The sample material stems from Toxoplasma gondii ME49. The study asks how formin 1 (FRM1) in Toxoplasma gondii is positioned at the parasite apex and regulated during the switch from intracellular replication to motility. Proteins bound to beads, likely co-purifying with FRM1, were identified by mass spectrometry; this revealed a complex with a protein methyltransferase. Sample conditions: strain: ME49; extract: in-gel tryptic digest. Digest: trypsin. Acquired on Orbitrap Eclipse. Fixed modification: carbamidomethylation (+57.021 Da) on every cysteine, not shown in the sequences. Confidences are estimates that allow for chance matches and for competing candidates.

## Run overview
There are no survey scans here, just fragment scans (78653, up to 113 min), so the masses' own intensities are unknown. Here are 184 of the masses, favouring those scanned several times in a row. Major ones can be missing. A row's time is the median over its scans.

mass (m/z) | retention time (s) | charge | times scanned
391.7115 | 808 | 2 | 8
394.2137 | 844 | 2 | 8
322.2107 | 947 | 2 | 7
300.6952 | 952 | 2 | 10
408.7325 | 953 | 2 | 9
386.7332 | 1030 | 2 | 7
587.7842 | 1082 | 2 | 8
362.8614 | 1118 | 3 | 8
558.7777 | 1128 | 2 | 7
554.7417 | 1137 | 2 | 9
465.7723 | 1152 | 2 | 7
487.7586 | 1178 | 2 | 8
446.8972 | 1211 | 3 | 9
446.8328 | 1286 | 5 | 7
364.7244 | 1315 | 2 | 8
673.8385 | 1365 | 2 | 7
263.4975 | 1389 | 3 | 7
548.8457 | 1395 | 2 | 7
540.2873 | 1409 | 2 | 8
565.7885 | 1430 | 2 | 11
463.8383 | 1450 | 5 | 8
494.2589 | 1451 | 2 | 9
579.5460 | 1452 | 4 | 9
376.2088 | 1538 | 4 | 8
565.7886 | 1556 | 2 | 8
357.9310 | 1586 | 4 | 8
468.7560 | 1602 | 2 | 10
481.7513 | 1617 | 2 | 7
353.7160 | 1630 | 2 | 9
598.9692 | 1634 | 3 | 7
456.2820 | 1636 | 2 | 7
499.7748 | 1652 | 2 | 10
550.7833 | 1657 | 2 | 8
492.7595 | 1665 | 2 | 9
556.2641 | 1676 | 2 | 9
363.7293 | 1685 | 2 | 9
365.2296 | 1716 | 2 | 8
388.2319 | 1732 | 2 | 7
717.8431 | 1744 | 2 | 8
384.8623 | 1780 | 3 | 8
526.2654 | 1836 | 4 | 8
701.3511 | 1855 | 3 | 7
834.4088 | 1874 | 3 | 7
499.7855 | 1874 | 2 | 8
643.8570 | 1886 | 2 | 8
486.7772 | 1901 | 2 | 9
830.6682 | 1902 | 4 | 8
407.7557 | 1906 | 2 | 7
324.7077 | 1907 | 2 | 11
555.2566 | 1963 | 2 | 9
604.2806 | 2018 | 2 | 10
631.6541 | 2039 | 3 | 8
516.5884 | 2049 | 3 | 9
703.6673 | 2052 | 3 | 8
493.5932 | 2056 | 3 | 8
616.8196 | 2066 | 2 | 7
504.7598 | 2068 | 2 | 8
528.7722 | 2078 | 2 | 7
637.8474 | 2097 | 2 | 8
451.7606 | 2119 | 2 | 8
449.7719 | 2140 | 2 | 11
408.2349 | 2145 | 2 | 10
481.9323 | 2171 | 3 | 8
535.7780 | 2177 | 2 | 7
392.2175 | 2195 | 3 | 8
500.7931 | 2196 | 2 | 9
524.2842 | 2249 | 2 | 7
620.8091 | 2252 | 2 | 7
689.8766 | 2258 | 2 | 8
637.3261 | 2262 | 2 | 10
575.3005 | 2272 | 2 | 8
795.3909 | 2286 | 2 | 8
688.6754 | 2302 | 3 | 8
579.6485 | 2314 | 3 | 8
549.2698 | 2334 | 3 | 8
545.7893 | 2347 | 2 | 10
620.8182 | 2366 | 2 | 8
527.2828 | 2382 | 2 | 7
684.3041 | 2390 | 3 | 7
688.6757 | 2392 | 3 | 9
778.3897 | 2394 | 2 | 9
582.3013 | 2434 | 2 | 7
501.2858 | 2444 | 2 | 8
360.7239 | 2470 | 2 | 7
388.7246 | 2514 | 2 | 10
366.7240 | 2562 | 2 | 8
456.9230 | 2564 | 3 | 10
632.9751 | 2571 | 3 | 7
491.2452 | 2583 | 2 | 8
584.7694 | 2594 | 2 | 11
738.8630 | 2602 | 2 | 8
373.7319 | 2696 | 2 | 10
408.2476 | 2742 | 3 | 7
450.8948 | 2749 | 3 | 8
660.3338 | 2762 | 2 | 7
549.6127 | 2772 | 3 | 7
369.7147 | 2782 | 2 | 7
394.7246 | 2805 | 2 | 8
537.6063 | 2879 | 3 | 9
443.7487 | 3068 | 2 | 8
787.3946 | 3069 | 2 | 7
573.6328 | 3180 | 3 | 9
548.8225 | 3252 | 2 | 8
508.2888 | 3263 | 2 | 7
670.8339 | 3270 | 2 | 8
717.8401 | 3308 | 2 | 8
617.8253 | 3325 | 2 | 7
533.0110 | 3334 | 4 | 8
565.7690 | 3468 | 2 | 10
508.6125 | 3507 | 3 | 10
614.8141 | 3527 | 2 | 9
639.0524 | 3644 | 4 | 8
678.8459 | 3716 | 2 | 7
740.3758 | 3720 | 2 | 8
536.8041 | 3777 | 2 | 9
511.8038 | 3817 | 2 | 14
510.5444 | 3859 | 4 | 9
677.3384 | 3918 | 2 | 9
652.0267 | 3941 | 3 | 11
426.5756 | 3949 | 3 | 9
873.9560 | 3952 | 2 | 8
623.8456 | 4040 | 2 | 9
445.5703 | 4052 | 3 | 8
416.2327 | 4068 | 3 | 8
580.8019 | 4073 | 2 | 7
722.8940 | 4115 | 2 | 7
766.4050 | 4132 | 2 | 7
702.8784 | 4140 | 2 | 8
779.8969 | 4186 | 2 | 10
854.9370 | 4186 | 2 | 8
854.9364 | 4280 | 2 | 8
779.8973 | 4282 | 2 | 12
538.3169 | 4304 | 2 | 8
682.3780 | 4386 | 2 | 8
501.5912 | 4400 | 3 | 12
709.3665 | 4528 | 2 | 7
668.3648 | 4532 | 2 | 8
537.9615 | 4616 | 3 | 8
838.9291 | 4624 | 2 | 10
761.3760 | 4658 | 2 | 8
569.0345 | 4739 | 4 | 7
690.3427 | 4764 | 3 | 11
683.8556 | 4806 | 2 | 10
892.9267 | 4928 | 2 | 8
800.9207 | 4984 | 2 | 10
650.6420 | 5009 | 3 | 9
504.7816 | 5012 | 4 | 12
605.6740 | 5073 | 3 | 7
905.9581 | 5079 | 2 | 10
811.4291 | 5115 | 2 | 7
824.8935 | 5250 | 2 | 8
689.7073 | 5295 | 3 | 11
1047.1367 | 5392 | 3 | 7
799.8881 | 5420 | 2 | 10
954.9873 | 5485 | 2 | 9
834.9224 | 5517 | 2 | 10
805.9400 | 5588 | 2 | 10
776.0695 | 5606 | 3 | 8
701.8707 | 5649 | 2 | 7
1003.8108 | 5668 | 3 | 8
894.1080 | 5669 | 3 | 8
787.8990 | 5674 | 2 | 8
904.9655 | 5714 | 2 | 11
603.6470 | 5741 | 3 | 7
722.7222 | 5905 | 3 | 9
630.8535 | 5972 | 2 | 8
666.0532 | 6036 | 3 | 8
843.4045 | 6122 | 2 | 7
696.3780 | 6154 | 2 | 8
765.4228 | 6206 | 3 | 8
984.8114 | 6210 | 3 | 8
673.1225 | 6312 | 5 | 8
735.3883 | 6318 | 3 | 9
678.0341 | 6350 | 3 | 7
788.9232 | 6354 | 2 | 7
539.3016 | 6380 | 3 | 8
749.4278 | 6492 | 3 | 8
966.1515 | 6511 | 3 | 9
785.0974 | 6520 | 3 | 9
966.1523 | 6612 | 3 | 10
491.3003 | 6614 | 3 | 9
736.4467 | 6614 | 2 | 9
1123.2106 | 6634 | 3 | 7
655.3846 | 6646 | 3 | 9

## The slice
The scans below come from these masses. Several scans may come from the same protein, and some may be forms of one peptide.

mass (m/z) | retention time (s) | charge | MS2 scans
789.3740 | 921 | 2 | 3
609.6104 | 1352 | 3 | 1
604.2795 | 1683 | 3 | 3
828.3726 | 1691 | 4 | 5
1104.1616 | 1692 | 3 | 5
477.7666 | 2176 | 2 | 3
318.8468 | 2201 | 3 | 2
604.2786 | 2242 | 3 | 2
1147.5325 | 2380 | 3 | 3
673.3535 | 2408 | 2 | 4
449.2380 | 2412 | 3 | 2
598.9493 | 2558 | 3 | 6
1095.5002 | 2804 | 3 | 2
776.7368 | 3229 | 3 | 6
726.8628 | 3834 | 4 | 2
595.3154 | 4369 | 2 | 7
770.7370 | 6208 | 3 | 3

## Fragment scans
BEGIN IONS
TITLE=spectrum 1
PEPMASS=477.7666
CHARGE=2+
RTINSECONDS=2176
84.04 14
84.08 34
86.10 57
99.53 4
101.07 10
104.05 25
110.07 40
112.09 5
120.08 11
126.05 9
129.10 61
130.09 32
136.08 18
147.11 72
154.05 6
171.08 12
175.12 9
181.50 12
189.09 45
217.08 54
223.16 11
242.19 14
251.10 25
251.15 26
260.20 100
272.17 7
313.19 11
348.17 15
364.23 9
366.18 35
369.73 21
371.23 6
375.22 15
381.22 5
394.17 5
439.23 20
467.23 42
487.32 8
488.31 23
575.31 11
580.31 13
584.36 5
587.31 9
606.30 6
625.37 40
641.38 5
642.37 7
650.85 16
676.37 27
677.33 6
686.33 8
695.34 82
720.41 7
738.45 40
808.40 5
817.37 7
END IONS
Possible identities:
1. SELHIDLK - confident
Protein: Rhoptry neck protein 4 (RON4, B6KJ32)
What each peak is:
260.20: y2
695.34: b6
147.11: y1
129.10: y1-H2O
86.10: L/I immonium
217.08: b2
189.09: a2
467.23: b4
738.45: y6
110.07: H immonium
625.37: y5
366.18: HID internal
84.08: K-NH3 immonium
130.09: y1-NH3
251.15: LH internal
488.31: y4
369.73: y6^2
439.23: a4
348.17: b6^2
375.22: y3
242.19: y2-H2O
84.04: E-H2O immonium
580.31: b5
313.19: y5^2
223.16: LH-CO internal
364.23: LHI internal
677.33: b6-H2O

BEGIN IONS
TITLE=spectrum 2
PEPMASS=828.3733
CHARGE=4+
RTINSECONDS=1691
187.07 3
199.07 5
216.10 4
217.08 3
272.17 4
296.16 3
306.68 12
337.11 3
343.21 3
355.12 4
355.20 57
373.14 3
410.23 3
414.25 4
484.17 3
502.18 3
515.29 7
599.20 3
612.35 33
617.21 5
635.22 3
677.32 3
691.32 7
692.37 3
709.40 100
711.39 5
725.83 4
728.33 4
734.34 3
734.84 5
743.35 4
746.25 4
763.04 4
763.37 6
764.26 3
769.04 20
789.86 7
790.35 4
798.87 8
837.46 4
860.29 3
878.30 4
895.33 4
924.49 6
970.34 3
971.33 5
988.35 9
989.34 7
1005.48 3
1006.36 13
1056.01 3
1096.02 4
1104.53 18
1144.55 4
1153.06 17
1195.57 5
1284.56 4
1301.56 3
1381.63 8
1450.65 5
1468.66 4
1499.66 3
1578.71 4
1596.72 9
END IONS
Possible identities:
1. ESSSEDENQPPTTASRPSNGEGESQPPTAAPR - confident
Protein: Rhoptry neck protein 4 (RON4, B6KJ32)
What each peak is:
709.40: y7
355.20: y7^2
612.35: y6
769.04: y23^3
1104.53: y22^2
1153.06: y23^2
1006.36: b9
306.68: y6^2
988.35: b9-H2O
989.34: b9-NH3
515.29: y5
924.49: y9
199.07: b2-H2O
617.21: b6-H2O
837.46: y8
216.10: SQ internal
1096.02: y22-NH3^2
1144.55: y23-NH3^2
414.25: y4
746.25: b7-H2O
878.30: b8
272.17: y2
635.22: b6
502.18: b5-H2O
373.14: b4-H2O
692.37: y7-NH3
764.26: b7
296.16: PPT internal
1005.48: y20^2
1056.01: y21^2
343.21: y3
860.29: b8-H2O
217.08: b2
187.07: GE internal
410.23: y8-H2O^2

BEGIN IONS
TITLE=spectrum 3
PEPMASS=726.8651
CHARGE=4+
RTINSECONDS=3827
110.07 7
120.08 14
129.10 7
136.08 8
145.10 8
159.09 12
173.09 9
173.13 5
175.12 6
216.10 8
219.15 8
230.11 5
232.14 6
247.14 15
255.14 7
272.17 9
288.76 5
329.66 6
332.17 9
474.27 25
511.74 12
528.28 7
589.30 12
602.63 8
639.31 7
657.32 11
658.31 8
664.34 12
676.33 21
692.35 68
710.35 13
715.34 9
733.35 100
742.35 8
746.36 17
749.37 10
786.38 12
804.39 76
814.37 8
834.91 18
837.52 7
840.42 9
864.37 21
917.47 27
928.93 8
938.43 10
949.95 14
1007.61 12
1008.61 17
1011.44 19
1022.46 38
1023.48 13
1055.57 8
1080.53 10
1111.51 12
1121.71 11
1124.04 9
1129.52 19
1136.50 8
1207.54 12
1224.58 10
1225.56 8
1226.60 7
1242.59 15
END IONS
Possible identities:
1. TASQSSLAPTGDNNSKVESIIAGSDTTPR - fairly confident
Protein: Rhoptry neck protein 4 (RON4, B6KJ32)
What each peak is:
733.35: y7
804.39: y8
917.47: y9
474.27: y4
676.33: y6
746.36: b8
589.30: y5
664.34: y13-H2O^2
786.38: y8-H2O
657.32: b7-H2O
173.09: b2
272.17: y2
715.34: y7-H2O
928.93: b19-H2O^2
216.10: SQ internal
145.10: a2
255.14: y2-NH3
329.66: y6-H2O^2
175.12: y1

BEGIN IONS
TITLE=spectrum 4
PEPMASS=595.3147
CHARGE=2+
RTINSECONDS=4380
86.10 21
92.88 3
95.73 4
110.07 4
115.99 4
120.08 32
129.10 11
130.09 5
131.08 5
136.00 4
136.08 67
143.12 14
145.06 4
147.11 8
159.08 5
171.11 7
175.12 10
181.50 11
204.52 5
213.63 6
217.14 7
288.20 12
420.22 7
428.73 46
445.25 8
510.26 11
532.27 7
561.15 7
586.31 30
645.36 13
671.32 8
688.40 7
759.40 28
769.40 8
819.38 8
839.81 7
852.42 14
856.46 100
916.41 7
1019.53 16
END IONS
Possible identities:
1. GIYPNLDELR - confident
Protein: Rhoptry neck protein 4 (RON4, B6KJ32)
What each peak is:
856.46: y7
136.08: Y immonium
428.73: y7^2
586.31: precursor-H2O^2
759.40: y6
86.10: L/I immonium
1019.53: y8
143.12: a2
645.36: y5
288.20: y2
510.26: y8^2
175.12: y1
420.22: y7-NH3^2
171.11: b2
532.27: y4

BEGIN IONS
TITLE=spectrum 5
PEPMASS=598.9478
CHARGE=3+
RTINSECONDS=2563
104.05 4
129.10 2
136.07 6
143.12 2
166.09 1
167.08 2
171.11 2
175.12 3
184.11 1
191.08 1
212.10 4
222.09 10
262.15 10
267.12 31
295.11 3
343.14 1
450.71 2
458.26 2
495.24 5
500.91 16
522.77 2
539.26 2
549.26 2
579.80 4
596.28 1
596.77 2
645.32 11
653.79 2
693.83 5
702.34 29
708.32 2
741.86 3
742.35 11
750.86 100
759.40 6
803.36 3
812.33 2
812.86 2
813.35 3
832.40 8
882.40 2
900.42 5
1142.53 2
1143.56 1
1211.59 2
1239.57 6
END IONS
Possible identities:
1. MYPNMNERPLSAESR - confident
Protein: Rhoptry neck protein 4 (RON4, B6KJ32)
What each peak is:
750.86: y13^2
267.12: a2
702.34: y12^2
500.91: y13^3
645.32: y11^2
742.35: y13-NH3^2
262.15: y2
832.40: y14^2
136.07: Y immonium
759.40: y7
579.80: y10^2
212.10: PN internal
104.05: M immonium
175.12: y1
295.11: b2
741.86: y13-H2O^2
549.26: y5
522.77: y9^2
458.26: y8^2
184.11: PN-CO internal
343.14: PNM internal

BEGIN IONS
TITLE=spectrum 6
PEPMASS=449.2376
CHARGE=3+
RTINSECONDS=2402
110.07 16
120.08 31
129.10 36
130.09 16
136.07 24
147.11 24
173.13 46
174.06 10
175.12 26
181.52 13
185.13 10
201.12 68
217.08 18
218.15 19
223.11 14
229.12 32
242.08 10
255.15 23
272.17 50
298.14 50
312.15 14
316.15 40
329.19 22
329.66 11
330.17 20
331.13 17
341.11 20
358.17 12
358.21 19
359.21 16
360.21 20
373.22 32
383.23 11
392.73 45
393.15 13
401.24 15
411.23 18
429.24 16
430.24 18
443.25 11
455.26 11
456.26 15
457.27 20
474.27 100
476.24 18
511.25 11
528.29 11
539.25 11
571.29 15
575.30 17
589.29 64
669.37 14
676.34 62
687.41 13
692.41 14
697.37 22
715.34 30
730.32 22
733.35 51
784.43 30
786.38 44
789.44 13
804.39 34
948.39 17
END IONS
Compared with scan 3, the neutral mass is about 1558.74 Da lighter. Recurring here: that scan's y1, y2, y4, y5, y7 and y8.
Possible identities:
1. VESIIAGSDTTPR - confident
Protein: Rhoptry neck protein 4 (RON4, B6KJ32)
What each peak is:
474.27: y4
201.12: a2
589.29: y5
733.35: y7
272.17: y2
298.14: b3-H2O
786.38: y8-H2O
316.15: b3
804.39: y8
229.12: b2
373.22: y3
715.34: y7-H2O
175.12: y1
255.15: y2-NH3
330.17: ESI internal
217.08: ES internal
411.23: b4-H2O
331.13: AGSD internal
429.24: b4
456.26: y4-H2O
401.24: a4
312.15: ESI-H2O internal
358.17: y7-H2O^2
329.66: y6-H2O^2
185.13: IA internal

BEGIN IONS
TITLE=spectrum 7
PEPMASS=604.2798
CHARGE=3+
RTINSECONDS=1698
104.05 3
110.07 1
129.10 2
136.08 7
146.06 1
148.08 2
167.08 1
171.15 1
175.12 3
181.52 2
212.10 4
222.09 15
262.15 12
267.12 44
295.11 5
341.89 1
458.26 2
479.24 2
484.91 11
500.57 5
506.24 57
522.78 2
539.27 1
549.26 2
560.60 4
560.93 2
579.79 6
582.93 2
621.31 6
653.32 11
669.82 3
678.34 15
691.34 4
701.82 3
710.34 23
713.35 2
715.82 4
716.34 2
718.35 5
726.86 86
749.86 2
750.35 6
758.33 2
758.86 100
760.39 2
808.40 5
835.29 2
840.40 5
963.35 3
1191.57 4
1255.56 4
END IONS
Against scan 5, this peptide measures about 16.00 Da heavier. The peaks in common include scan 5's b2, y1, y2, y5, y8^2, y9^2 and y10^2. Shifted by that mass, divided by the ion's charge: scan 5's y11^2 to 653.32, y12^2 to 710.34, y13^2 to 758.86, y13^3 to 506.24, y14^2 to 840.40.
Possible identities:
1. MYPNM[+15.9949]NERPLSAESR - confident
Protein: Rhoptry neck protein 4 (RON4, B6KJ32)
What each peak is:
758.86: y13^2
726.86: y13-CH4SO^2
506.24: y13^3
267.12: a2
710.34: y12^2
678.34: y12-CH4SO^2
262.15: y2
653.32: y11^2
136.08: Y immonium
621.31: y11-CH4SO^2
579.79: y10^2
750.35: y13-NH3^2
840.40: y14^2
808.40: y14-CH4SO^2
295.11: b2
560.60: y14^3
212.10: PN internal
701.82: b12-H2O^2
175.12: y1
104.05: M immonium
458.26: y8^2
522.78: y9^2
749.86: y13-H2O^2
549.26: y5

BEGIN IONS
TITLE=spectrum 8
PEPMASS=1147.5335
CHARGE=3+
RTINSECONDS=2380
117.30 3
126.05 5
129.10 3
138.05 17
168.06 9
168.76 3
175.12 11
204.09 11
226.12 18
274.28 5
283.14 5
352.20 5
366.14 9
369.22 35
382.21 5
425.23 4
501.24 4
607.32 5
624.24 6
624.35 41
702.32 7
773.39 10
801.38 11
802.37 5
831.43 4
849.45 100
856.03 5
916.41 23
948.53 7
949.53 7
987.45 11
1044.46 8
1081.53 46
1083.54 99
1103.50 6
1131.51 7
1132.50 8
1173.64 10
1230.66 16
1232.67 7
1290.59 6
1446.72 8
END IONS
Possible identities:
1. RSQESNVDAGSGTSTNEGGGTSEGPQVPQSGIPPR - fairly confident
Protein: Rhoptry neck protein 4 (RON4, B6KJ32)
What each peak is:
369.22: y3
916.41: b8
987.45: b9
801.38: b7
175.12: y1
773.39: a7
1044.46: b10
702.32: b6
1131.51: b11
1232.67: y12
283.14: GPQ internal
382.21: GPQV internal
352.20: y3-NH3
501.24: b4

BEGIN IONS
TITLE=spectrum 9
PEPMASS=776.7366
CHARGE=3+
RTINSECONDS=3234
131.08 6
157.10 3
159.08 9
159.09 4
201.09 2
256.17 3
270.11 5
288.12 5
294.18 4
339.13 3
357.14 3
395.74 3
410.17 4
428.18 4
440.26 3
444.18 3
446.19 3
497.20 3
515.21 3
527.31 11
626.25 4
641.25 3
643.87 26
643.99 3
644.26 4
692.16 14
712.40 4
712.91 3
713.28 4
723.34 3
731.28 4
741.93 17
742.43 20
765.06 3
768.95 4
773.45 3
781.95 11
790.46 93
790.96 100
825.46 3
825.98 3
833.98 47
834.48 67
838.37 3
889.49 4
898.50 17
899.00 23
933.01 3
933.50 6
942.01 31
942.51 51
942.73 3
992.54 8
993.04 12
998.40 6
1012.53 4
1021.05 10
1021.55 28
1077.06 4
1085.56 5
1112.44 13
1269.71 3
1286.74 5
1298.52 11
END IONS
Possible identities:
1. SAEGTSESPPVPQLGTPPRPAPR - fairly confident
Protein: Rhoptry neck protein 4 (RON4, B6KJ32)
What each peak is:
834.48: y16^2 13C
942.51: y18^2 13C
833.98: y16^2
942.01: y18^2
643.87: y12^2
899.00: y17^2 13C
742.43: y14^2 13C
898.50: y17^2
741.93: y14^2
993.04: y19^2 13C
781.95: y15-NH3^2
1021.05: y20^2
159.08: b2
992.54: y19^2
933.50: y18-NH3^2
131.08: a2
288.12: b3
1286.74: y12
1085.56: y21^2
270.11: b3-H2O
294.18: PPV internal
1012.53: y20-NH3^2
644.26: b7-H2O
428.18: b5-H2O
731.28: b8-H2O
1077.06: y21-NH3^2
889.49: y17-H2O^2
773.45: y7-NH3
395.74: y7^2
440.26: y4
825.46: y16-NH3^2
515.21: b6-H2O
933.01: y18-H2O^2
1269.71: y12-NH3
446.19: b5
201.09: AE internal
Likely also present: GVVWNCDCTLDSK, charge 2, m/z 777.34; its peaks: b2 157.10, b3 256.17, y8 998.40, y9 1112.44, y10 1298.52

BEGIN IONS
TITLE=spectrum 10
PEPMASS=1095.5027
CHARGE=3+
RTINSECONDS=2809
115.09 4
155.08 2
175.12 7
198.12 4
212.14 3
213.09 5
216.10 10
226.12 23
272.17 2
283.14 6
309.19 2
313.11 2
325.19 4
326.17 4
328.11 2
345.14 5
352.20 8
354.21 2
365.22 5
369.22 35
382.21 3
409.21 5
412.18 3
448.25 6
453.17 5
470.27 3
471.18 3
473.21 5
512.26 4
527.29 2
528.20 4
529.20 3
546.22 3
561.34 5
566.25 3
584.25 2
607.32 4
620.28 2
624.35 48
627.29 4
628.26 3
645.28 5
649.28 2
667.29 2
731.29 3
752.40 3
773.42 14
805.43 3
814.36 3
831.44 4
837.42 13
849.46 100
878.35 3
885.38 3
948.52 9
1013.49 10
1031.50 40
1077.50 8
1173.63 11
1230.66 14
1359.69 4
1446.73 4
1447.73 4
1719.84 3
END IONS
Relative to scan 8, this peptide measures about 156.09 Da lighter. The peaks in common include that scan's y1 and y3. Moved by the same mass: scan 8's b4 to 345.14 (b3 here), b6 to 546.22 (b5 here), b7 to 645.28 (b6 here).
Possible identities:
1. SQESNVDAGSGTSTNEGGGTSEGPQVPQSGIPPR - tentative
Protein: Rhoptry neck protein 4 (RON4, B6KJ32), if the peptide is right
What each peak is:
369.22: y3
216.10: b2
352.20: y3-NH3
175.12: y1
345.14: b3
645.28: b6
528.20: b5-H2O
628.26: b6-NH3
546.22: b5
272.17: y2
328.11: b3-NH3

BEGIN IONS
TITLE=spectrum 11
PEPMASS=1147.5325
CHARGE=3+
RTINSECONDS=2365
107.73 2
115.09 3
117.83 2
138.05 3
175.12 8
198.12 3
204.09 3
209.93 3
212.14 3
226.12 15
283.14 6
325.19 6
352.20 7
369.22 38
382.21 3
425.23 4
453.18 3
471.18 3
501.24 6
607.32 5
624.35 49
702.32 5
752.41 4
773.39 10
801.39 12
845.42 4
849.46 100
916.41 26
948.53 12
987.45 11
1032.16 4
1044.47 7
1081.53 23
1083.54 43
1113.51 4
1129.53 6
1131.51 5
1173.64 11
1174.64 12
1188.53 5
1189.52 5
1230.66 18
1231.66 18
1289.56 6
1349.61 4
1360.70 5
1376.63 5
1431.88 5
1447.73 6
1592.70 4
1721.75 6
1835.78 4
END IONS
Same precursor as scan 8 and at about the same time. Shared peaks include that scan's b6, b7, b8, b9, b10, b11, y1 and y3.
Possible identities:
1. RSQESNVDAGSGTSTNEGGGTSEGPQVPQSGIPPR - fairly confident
Protein: Rhoptry neck protein 4 (RON4, B6KJ32)
What each peak is:
369.22: y3
916.41: b8
801.39: b7
987.45: b9
773.39: a7
175.12: y1
1044.47: b10
352.20: y3-NH3
283.14: GPQ internal
1289.56: b13
501.24: b4
325.19: PQV internal
1188.53: b12
702.32: b6
1131.51: b11
1376.63: b14
1113.51: b11-H2O
382.21: GPQV internal

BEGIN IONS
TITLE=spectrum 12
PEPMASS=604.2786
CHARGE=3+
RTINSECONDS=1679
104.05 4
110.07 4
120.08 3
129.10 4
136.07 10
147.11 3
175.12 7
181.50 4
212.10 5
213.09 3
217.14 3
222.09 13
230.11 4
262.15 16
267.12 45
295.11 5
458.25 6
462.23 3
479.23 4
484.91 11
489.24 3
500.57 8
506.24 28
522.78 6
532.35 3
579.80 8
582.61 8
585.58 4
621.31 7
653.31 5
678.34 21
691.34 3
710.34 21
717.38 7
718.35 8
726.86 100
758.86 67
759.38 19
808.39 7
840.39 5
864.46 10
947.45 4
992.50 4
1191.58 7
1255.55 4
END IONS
Same precursor as scan 7 and at about the same time. The peaks in common include scan 7's y8^2, y9^2, y10^2, y11^2, y12^2, y13^2, y13^3 and y14^2.
Possible identities:
1. MYPNM[+15.9949]NERPLSAESR - confident
Protein: Rhoptry neck protein 4 (RON4, B6KJ32)
What each peak is:
726.86: y13-CH4SO^2
758.86: y13^2
267.12: a2
506.24: y13^3
678.34: y12-CH4SO^2
710.34: y12^2
262.15: y2
136.07: Y immonium
579.80: y10^2
175.12: y1
808.39: y14-CH4SO^2
522.78: y9^2
458.25: y8^2
653.31: y11^2
840.39: y14^2
295.11: b2
104.05: M immonium
462.23: y4

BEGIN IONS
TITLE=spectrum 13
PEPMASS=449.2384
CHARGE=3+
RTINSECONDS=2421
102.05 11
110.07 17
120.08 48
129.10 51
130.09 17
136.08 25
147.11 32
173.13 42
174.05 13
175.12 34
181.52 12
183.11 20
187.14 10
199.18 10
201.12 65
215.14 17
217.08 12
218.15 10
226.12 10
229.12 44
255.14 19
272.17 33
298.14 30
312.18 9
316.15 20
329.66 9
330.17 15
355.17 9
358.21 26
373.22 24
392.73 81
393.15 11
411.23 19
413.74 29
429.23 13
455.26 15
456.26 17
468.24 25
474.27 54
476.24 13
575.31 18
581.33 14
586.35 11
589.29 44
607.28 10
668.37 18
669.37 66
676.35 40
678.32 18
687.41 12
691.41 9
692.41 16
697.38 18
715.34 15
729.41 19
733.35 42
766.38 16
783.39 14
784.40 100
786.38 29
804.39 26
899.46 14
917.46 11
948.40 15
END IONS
The same precursor as scan 6 and at about the same time. Shared peaks include that scan's b4, y1, y2, y3, y4, y5, y7 and y8.
Possible identities:
1. VESIIAGSDTTPR - confident
Protein: Rhoptry neck protein 4 (RON4, B6KJ32)
What each peak is:
201.12: a2
474.27: y4
589.29: y5
229.12: b2
733.35: y7
175.12: y1
272.17: y2
298.14: b3-H2O
786.38: y8-H2O
804.39: y8
373.22: y3
316.15: b3
255.14: y2-NH3
411.23: b4-H2O
715.34: y7-H2O
330.17: ESI internal
899.46: y9-H2O
429.23: b4
102.05: E immonium
329.66: y6-H2O^2

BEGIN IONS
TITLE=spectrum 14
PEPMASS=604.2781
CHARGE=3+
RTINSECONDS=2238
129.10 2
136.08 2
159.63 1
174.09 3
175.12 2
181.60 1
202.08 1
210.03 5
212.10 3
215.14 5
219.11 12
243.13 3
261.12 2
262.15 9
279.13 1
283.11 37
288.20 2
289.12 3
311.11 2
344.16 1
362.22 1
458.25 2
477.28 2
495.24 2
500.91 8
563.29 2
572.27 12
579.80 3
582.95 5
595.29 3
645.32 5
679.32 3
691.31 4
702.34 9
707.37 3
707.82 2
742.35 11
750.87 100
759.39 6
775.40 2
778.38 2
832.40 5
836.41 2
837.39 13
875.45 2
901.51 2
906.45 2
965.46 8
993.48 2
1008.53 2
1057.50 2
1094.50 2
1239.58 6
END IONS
The same precursor as scan 12, but 9 min later. A modification may sit on another residue here, which would move the fragments between the two sites. Recurring here: that scan's y1, y2, y8^2 and y10^2.
Possible identities:
1. M[+15.9949]YPNMNERPLSAESR - confident
Protein: Rhoptry neck protein 4 (RON4, B6KJ32)
What each peak is:
750.87: y13^2
283.11: a2
742.35: y13-NH3^2
702.34: y12^2
262.15: y2
500.91: y13^3
759.39: y7
645.32: y11^2
582.95: precursor-CH4SO^3
832.40: y14^2
579.80: y10^2
212.10: PN internal
136.08: Y immonium
311.11: b2
458.25: y8^2
261.12: YP internal
175.12: y1
344.16: b3-CH4SO

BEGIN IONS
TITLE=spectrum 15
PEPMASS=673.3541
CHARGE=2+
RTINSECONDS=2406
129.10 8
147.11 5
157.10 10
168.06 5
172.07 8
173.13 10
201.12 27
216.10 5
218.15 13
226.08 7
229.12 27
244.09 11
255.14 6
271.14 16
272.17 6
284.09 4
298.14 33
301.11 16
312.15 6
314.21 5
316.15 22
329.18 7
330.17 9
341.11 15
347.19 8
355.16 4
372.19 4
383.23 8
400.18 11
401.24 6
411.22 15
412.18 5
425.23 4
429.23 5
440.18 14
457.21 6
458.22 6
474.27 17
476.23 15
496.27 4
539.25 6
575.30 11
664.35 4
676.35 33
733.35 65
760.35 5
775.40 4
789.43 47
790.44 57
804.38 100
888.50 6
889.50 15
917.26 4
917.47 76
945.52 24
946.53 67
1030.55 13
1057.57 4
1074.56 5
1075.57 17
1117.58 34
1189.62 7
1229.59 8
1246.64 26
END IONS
Same neutral mass as scan 13, at another charge and at about the same time. The peaks in common include that scan's b2, b3, b4, y2, y4, y7 and y8.
Possible identities:
1. VESIIAGSDTTPR - confident
Protein: Rhoptry neck protein 4 (RON4, B6KJ32)
What each peak is:
804.38: y8
917.47: y9
733.35: y7
1117.58: y11
298.14: b3-H2O
229.12: b2
201.12: a2
1246.64: y12
316.15: b3
474.27: y4
411.22: b4-H2O
1030.55: y10
330.17: ESI internal
1229.59: y12-NH3
329.18: IAGS internal
272.17: y2
255.14: y2-NH3
312.15: ESI-H2O internal
401.24: a4
314.21: SII internal
216.10: AGS internal
429.23: b4
664.35: precursor-H2O^2

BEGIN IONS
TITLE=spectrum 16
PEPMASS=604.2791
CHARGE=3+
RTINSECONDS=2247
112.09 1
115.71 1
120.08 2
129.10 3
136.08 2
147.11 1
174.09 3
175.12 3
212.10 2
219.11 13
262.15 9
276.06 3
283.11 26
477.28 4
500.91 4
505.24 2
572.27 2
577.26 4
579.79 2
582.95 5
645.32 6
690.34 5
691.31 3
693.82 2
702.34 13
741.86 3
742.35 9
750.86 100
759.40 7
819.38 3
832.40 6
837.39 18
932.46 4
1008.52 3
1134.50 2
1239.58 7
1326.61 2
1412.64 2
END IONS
The same precursor as scan 12, but 9 min later. A modification may sit on another residue here, which would move the fragments between the two sites. Shared peaks include scan 12's y1, y2 and y10^2.
Possible identities:
1. M[+15.9949]YPNMNERPLSAESR - confident
Protein: Rhoptry neck protein 4 (RON4, B6KJ32)
What each peak is:
750.86: y13^2
283.11: a2
702.34: y12^2
262.15: y2
742.35: y13-NH3^2
759.40: y7
832.40: y14^2
645.32: y11^2
582.95: precursor-CH4SO^3
500.91: y13^3
741.86: y13-H2O^2
175.12: y1
579.79: y10^2
212.10: PN internal
693.82: y12-NH3^2
136.08: Y immonium
112.09: R-NH3 immonium

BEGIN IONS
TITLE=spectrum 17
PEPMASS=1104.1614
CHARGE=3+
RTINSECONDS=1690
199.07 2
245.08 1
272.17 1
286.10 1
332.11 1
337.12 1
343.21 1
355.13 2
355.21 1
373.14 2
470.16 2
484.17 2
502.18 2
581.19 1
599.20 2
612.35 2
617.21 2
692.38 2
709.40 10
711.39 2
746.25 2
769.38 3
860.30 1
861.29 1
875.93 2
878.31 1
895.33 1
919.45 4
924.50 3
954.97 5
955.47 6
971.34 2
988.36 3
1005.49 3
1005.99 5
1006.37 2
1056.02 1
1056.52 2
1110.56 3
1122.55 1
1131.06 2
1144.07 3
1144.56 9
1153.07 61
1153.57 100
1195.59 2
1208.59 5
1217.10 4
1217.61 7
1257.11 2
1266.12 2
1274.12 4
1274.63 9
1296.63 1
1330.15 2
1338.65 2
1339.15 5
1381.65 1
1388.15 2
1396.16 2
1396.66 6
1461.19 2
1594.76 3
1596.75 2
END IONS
Same neutral mass as scan 2, at another charge and at about the same time. Shared peaks include that scan's y3, y6, y7, y7^2, y9, y20^2, y21^2 and y23^2.
Possible identities:
1. ESSSEDENQPPTTASRPSNGEGESQPPTAAPR - confident
Protein: Rhoptry neck protein 4 (RON4, B6KJ32)
What each peak is:
1153.57: y23^2 13C
1153.07: y23^2
709.40: y7
1144.56: y23-NH3^2
1274.63: y25^2 13C
1217.61: y24^2 13C
955.47: y19^2 13C
1396.66: y27^2 13C
1005.99: y20^2 13C
1339.15: y26^2 13C
954.97: y19^2
1208.59: y24-NH3^2
1274.12: y25^2
919.45: y18^2
1217.10: y24^2
1144.07: y23-H2O^2
1005.49: y20^2
1110.56: y11
924.50: y9
988.36: b9-H2O
1594.76: y16
1056.52: y21^2 13C
199.07: b2-H2O
617.21: b6-H2O
1006.37: b9
1396.16: y27^2
875.93: y17^2
373.14: b4-H2O
612.35: y6
746.25: b7-H2O
692.38: y7-NH3
502.18: b5-H2O
1338.65: y26^2
286.10: b3-H2O
355.21: y7^2
878.31: b8
1056.02: y21^2
332.11: SED internal
245.08: ED internal
1296.63: y13
861.29: b8-H2O 13C
860.30: b8-H2O
272.17: y2
343.21: y3

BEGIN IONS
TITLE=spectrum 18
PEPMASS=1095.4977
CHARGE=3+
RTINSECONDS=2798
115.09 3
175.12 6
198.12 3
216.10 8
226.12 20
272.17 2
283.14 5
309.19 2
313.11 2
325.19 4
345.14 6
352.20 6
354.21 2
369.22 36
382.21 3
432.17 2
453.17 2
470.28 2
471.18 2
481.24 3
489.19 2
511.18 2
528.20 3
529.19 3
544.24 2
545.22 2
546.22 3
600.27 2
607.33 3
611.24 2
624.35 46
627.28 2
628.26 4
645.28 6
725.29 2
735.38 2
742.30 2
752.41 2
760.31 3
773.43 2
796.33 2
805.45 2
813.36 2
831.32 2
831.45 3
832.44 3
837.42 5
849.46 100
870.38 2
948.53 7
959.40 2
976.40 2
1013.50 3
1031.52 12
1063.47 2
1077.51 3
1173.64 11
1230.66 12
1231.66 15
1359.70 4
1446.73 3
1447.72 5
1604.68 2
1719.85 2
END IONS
Against scan 11, this peptide measures about 156.10 Da lighter. Recurring here: scan 11's y1 and y3. Shifted by that mass: that scan's b4 to 345.14 (b3 here), b6 to 546.22 (b5 here), b7 to 645.28 (b6 here), b8 to 760.31 (b7 here).
Possible identities:
1. SQESNVDAGSGTSTNEGGGTSEGPQVPQSGIPPR - fairly confident
Protein: Rhoptry neck protein 4 (RON4, B6KJ32)
What each peak is:
369.22: y3
216.10: b2
645.28: b6
175.12: y1
352.20: y3-NH3
345.14: b3
283.14: GPQ internal
325.19: PQV internal
628.26: b6-NH3
546.22: b5
528.20: b5-H2O
760.31: b7
529.19: b5-NH3
382.21: GPQV internal
272.17: y2
627.28: b6-H2O
432.17: b4
742.30: b7-H2O

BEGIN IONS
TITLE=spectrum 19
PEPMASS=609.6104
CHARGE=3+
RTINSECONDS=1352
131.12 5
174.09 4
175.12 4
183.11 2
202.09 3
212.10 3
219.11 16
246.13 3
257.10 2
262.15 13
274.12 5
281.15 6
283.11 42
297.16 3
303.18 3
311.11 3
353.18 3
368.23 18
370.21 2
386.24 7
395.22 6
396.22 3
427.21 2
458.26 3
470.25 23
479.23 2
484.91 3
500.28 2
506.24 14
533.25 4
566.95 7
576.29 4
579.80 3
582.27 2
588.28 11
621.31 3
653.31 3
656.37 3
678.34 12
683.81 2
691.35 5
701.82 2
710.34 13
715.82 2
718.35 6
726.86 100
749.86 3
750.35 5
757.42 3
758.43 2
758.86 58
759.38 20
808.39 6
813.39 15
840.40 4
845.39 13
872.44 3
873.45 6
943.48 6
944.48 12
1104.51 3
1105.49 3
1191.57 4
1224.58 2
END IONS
Compared with scan 7, the neutral mass is about 15.99 Da heavier. Shared peaks include that scan's y2, y8^2, y10^2, y11^2, y12^2, y13^2, y13^3 and y14^2. Shifted by that mass: scan 7's b2 to 311.11.
Possible identities:
1. M[+15.9949]YPNM[+15.9949]NERPLSAESR - confident
Protein: Rhoptry neck protein 4 (RON4, B6KJ32)
What each peak is:
726.86: y13-CH4SO^2
758.86: y13^2
283.11: a2
506.24: y13^3
262.15: y2
710.34: y12^2
678.34: y12-CH4SO^2
588.28: precursor-CH4SO^3
808.39: y14-CH4SO^2
750.35: y13-NH3^2
175.12: y1
840.40: y14^2
311.11: b2
621.31: y11-CH4SO^2
653.31: y11^2
579.80: y10^2
749.86: y13-H2O^2
458.26: y8^2
701.82: y12-NH3^2

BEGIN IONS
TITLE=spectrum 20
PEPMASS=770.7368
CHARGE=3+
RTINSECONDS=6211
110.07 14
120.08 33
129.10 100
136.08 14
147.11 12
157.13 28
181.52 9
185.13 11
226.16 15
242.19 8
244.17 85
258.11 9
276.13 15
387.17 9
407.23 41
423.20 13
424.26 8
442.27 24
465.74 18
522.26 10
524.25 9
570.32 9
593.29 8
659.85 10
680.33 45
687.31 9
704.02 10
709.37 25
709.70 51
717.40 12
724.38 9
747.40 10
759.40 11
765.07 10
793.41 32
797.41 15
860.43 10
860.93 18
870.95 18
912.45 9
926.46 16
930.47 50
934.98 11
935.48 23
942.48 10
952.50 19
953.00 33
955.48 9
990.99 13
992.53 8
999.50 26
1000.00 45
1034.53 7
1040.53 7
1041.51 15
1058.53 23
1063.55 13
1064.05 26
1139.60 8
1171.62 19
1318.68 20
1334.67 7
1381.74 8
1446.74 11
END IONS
Possible identities:
1. ALKEQFFQFLQHLSADYPK - confident
Protein: Rhoptry neck protein 4 (RON4, B6KJ32)
What each peak is:
129.10: y1-H2O
244.17: y2
709.70: y17^3 13C
930.47: y8
1000.00: y16^2 13C
680.33: y6
407.23: y3
120.08: F immonium
953.00: b16^2 13C
793.41: y7
157.13: a2
999.50: y16^2
1064.05: y17^2 13C
709.37: y17^3
442.27: b4
1058.53: y9
935.48: y15^2 13C
1318.68: y11
952.50: b16^2
1171.62: y10
465.74: y8^2
870.95: y14^2
926.46: y15-NH3^2
1041.51: y9-NH3
226.16: y2-H2O
276.13: QF internal
797.41: y13^2
136.08: Y immonium
110.07: H immonium
990.99: y16-NH3^2
1063.55: y17^2
423.20: QFF internal
717.40: b6
147.11: y1
1446.74: y12
934.98: y15^2
185.13: b2
759.40: b12^2
765.07: precursor-NH3^3
659.85: y11^2
522.26: y4
912.45: y8-H2O
258.11: EQ internal
570.32: b5
593.29: y5
424.26: b4-H2O
1139.60: b9
992.53: b8
242.19: LK internal
1040.53: y9-H2O

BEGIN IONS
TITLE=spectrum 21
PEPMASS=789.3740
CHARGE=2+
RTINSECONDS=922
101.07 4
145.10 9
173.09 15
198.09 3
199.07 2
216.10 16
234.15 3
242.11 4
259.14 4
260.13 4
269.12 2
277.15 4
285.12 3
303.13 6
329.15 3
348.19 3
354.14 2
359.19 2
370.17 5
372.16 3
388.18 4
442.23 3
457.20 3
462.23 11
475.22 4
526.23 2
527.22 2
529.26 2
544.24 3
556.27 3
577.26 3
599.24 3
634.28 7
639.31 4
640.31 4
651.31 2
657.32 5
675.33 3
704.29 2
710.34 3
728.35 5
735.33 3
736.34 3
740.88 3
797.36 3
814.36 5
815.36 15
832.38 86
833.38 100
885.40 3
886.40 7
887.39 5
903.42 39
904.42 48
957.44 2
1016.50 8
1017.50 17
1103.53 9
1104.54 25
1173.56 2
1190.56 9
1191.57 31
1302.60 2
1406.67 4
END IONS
Possible identities:
1. TASQSSLAPTGDNNSK - confident
Protein: Rhoptry neck protein 4 (RON4, B6KJ32)
What each peak is:
832.38: y8
903.42: y9
216.10: SQ internal
815.36: y8-NH3
173.09: b2
462.23: y4
1103.53: y11
145.10: a2
1190.56: y12
1016.50: y10
886.40: y9-NH3
634.28: y6
303.13: SQS internal
814.36: y8-H2O
370.17: b4-H2O
657.32: b7-H2O
728.35: b8-H2O
101.07: Q immonium
388.18: b4
260.13: b3
242.11: b3-H2O
475.22: b5
544.24: b6-H2O
198.09: SQ-H2O internal
285.12: SQS-H2O internal
577.26: y5
234.15: y2
735.33: y7
457.20: b5-H2O
885.40: y9-H2O
348.19: y3
675.33: b7
599.24: PTGDNN internal
359.19: SSLA internal

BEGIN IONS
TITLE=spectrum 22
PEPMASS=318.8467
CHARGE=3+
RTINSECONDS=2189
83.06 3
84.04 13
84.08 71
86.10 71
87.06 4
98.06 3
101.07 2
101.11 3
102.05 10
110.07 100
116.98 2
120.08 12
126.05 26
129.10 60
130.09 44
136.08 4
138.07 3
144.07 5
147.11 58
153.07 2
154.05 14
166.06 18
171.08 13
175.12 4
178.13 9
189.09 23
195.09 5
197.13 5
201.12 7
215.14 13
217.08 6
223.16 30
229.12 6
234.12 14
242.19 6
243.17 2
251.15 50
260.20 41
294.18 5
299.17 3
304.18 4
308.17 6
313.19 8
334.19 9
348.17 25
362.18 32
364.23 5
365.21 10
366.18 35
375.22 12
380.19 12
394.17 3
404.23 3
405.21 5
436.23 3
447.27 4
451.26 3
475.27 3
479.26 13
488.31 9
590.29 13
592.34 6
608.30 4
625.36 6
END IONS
Same neutral mass as scan 1, in a different charge state and at about the same time. The peaks in common include scan 1's b2, y1, y2, y3, y4, y5 and y5^2.
Possible identities:
1. SELHIDLK - confident
Protein: Rhoptry neck protein 4 (RON4, B6KJ32)
What each peak is:
110.07: H immonium
86.10: L/I immonium
84.08: K-NH3 immonium
129.10: y1-H2O
147.11: y1
251.15: LH internal
130.09: y1-NH3
260.20: y2
366.18: HID internal
362.18: ELH-H2O internal
223.16: LH-CO internal
189.09: a2
479.26: LHID internal
84.04: E-H2O immonium
380.19: ELH internal
375.22: y3
102.05: E immonium
488.31: y4
313.19: y5^2
201.12: ID-CO internal
229.12: ID internal
242.19: y2-H2O
217.08: b2
625.36: y5
364.23: LHI internal
101.11: K immonium
243.17: y2-NH3

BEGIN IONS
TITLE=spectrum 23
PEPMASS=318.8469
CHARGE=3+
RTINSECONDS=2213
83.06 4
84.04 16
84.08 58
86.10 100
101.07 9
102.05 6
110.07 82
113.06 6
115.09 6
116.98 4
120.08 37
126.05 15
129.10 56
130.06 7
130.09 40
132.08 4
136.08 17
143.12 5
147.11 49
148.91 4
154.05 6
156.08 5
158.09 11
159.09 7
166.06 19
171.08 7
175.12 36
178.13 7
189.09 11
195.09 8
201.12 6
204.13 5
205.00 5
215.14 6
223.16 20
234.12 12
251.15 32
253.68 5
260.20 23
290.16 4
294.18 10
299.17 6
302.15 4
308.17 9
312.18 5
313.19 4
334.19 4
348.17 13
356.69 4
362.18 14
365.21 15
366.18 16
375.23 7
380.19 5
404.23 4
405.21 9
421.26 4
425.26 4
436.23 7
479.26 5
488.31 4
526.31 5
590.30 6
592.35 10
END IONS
The same neutral mass as scan 1, in a different charge state. Shared peaks include that scan's b6^2, y1, y2, y3, y4 and y5^2.
Possible identities:
1. SELHIDLK - confident
Protein: Rhoptry neck protein 4 (RON4, B6KJ32)
What each peak is:
86.10: L/I immonium
110.07: H immonium
84.08: K-NH3 immonium
129.10: y1-H2O
147.11: y1
130.09: y1-NH3
260.20: y2
366.18: HID internal
84.04: E-H2O immonium
362.18: ELH-H2O internal
348.17: b6^2
189.09: a2
375.23: y3
102.05: E immonium
380.19: ELH internal
479.26: LHID internal
488.31: y4
313.19: y5^2

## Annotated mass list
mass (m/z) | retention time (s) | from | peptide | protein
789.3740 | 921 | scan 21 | TASQSSLAPTGDNNSK | RON4
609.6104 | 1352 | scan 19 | M[+15.9949]YPNM[+15.9949]NERPLSAESR | RON4
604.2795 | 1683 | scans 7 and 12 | MYPNM[+15.9949]NERPLSAESR | RON4
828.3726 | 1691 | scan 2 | ESSSEDENQPPTTASRPSNGEGESQPPTAAPR | RON4
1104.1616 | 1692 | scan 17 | ESSSEDENQPPTTASRPSNGEGESQPPTAAPR | RON4
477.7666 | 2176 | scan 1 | SELHIDLK | RON4
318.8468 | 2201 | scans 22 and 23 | SELHIDLK | RON4
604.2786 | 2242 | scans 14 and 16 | M[+15.9949]YPNMNERPLSAESR | RON4
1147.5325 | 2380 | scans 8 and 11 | RSQESNVDAGSGTSTNEGGGTSEGPQVPQSGIPPR | RON4
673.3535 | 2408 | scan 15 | VESIIAGSDTTPR | RON4
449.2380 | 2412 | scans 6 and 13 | VESIIAGSDTTPR | RON4
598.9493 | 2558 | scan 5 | MYPNMNERPLSAESR | RON4
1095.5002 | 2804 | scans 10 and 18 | SQESNVDAGSGTSTNEGGGTSEGPQVPQSGIPPR | RON4
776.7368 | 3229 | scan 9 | SAEGTSESPPVPQLGTPPRPAPR | RON4
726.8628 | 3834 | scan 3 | TASQSSLAPTGDNNSKVESIIAGSDTTPR | RON4
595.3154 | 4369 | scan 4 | GIYPNLDELR | RON4
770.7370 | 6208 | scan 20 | ALKEQFFQFLQHLSADYPK | RON4

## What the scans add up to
- Scans 1, 2, 3, 4, 5, 6, 7, 8, 9, 11, 12, 13, 14, 15, 16, 17, 18, 19, 20, 21, 22 and 23: 11 peptides of Rhoptry neck protein 4 (RON4, B6KJ32). These scans cover residues 35-49, 57-64, 69-120, 179-213, 234-265, 298-307 and 341-359 of its 984 residues. Scan 10 may belong here too.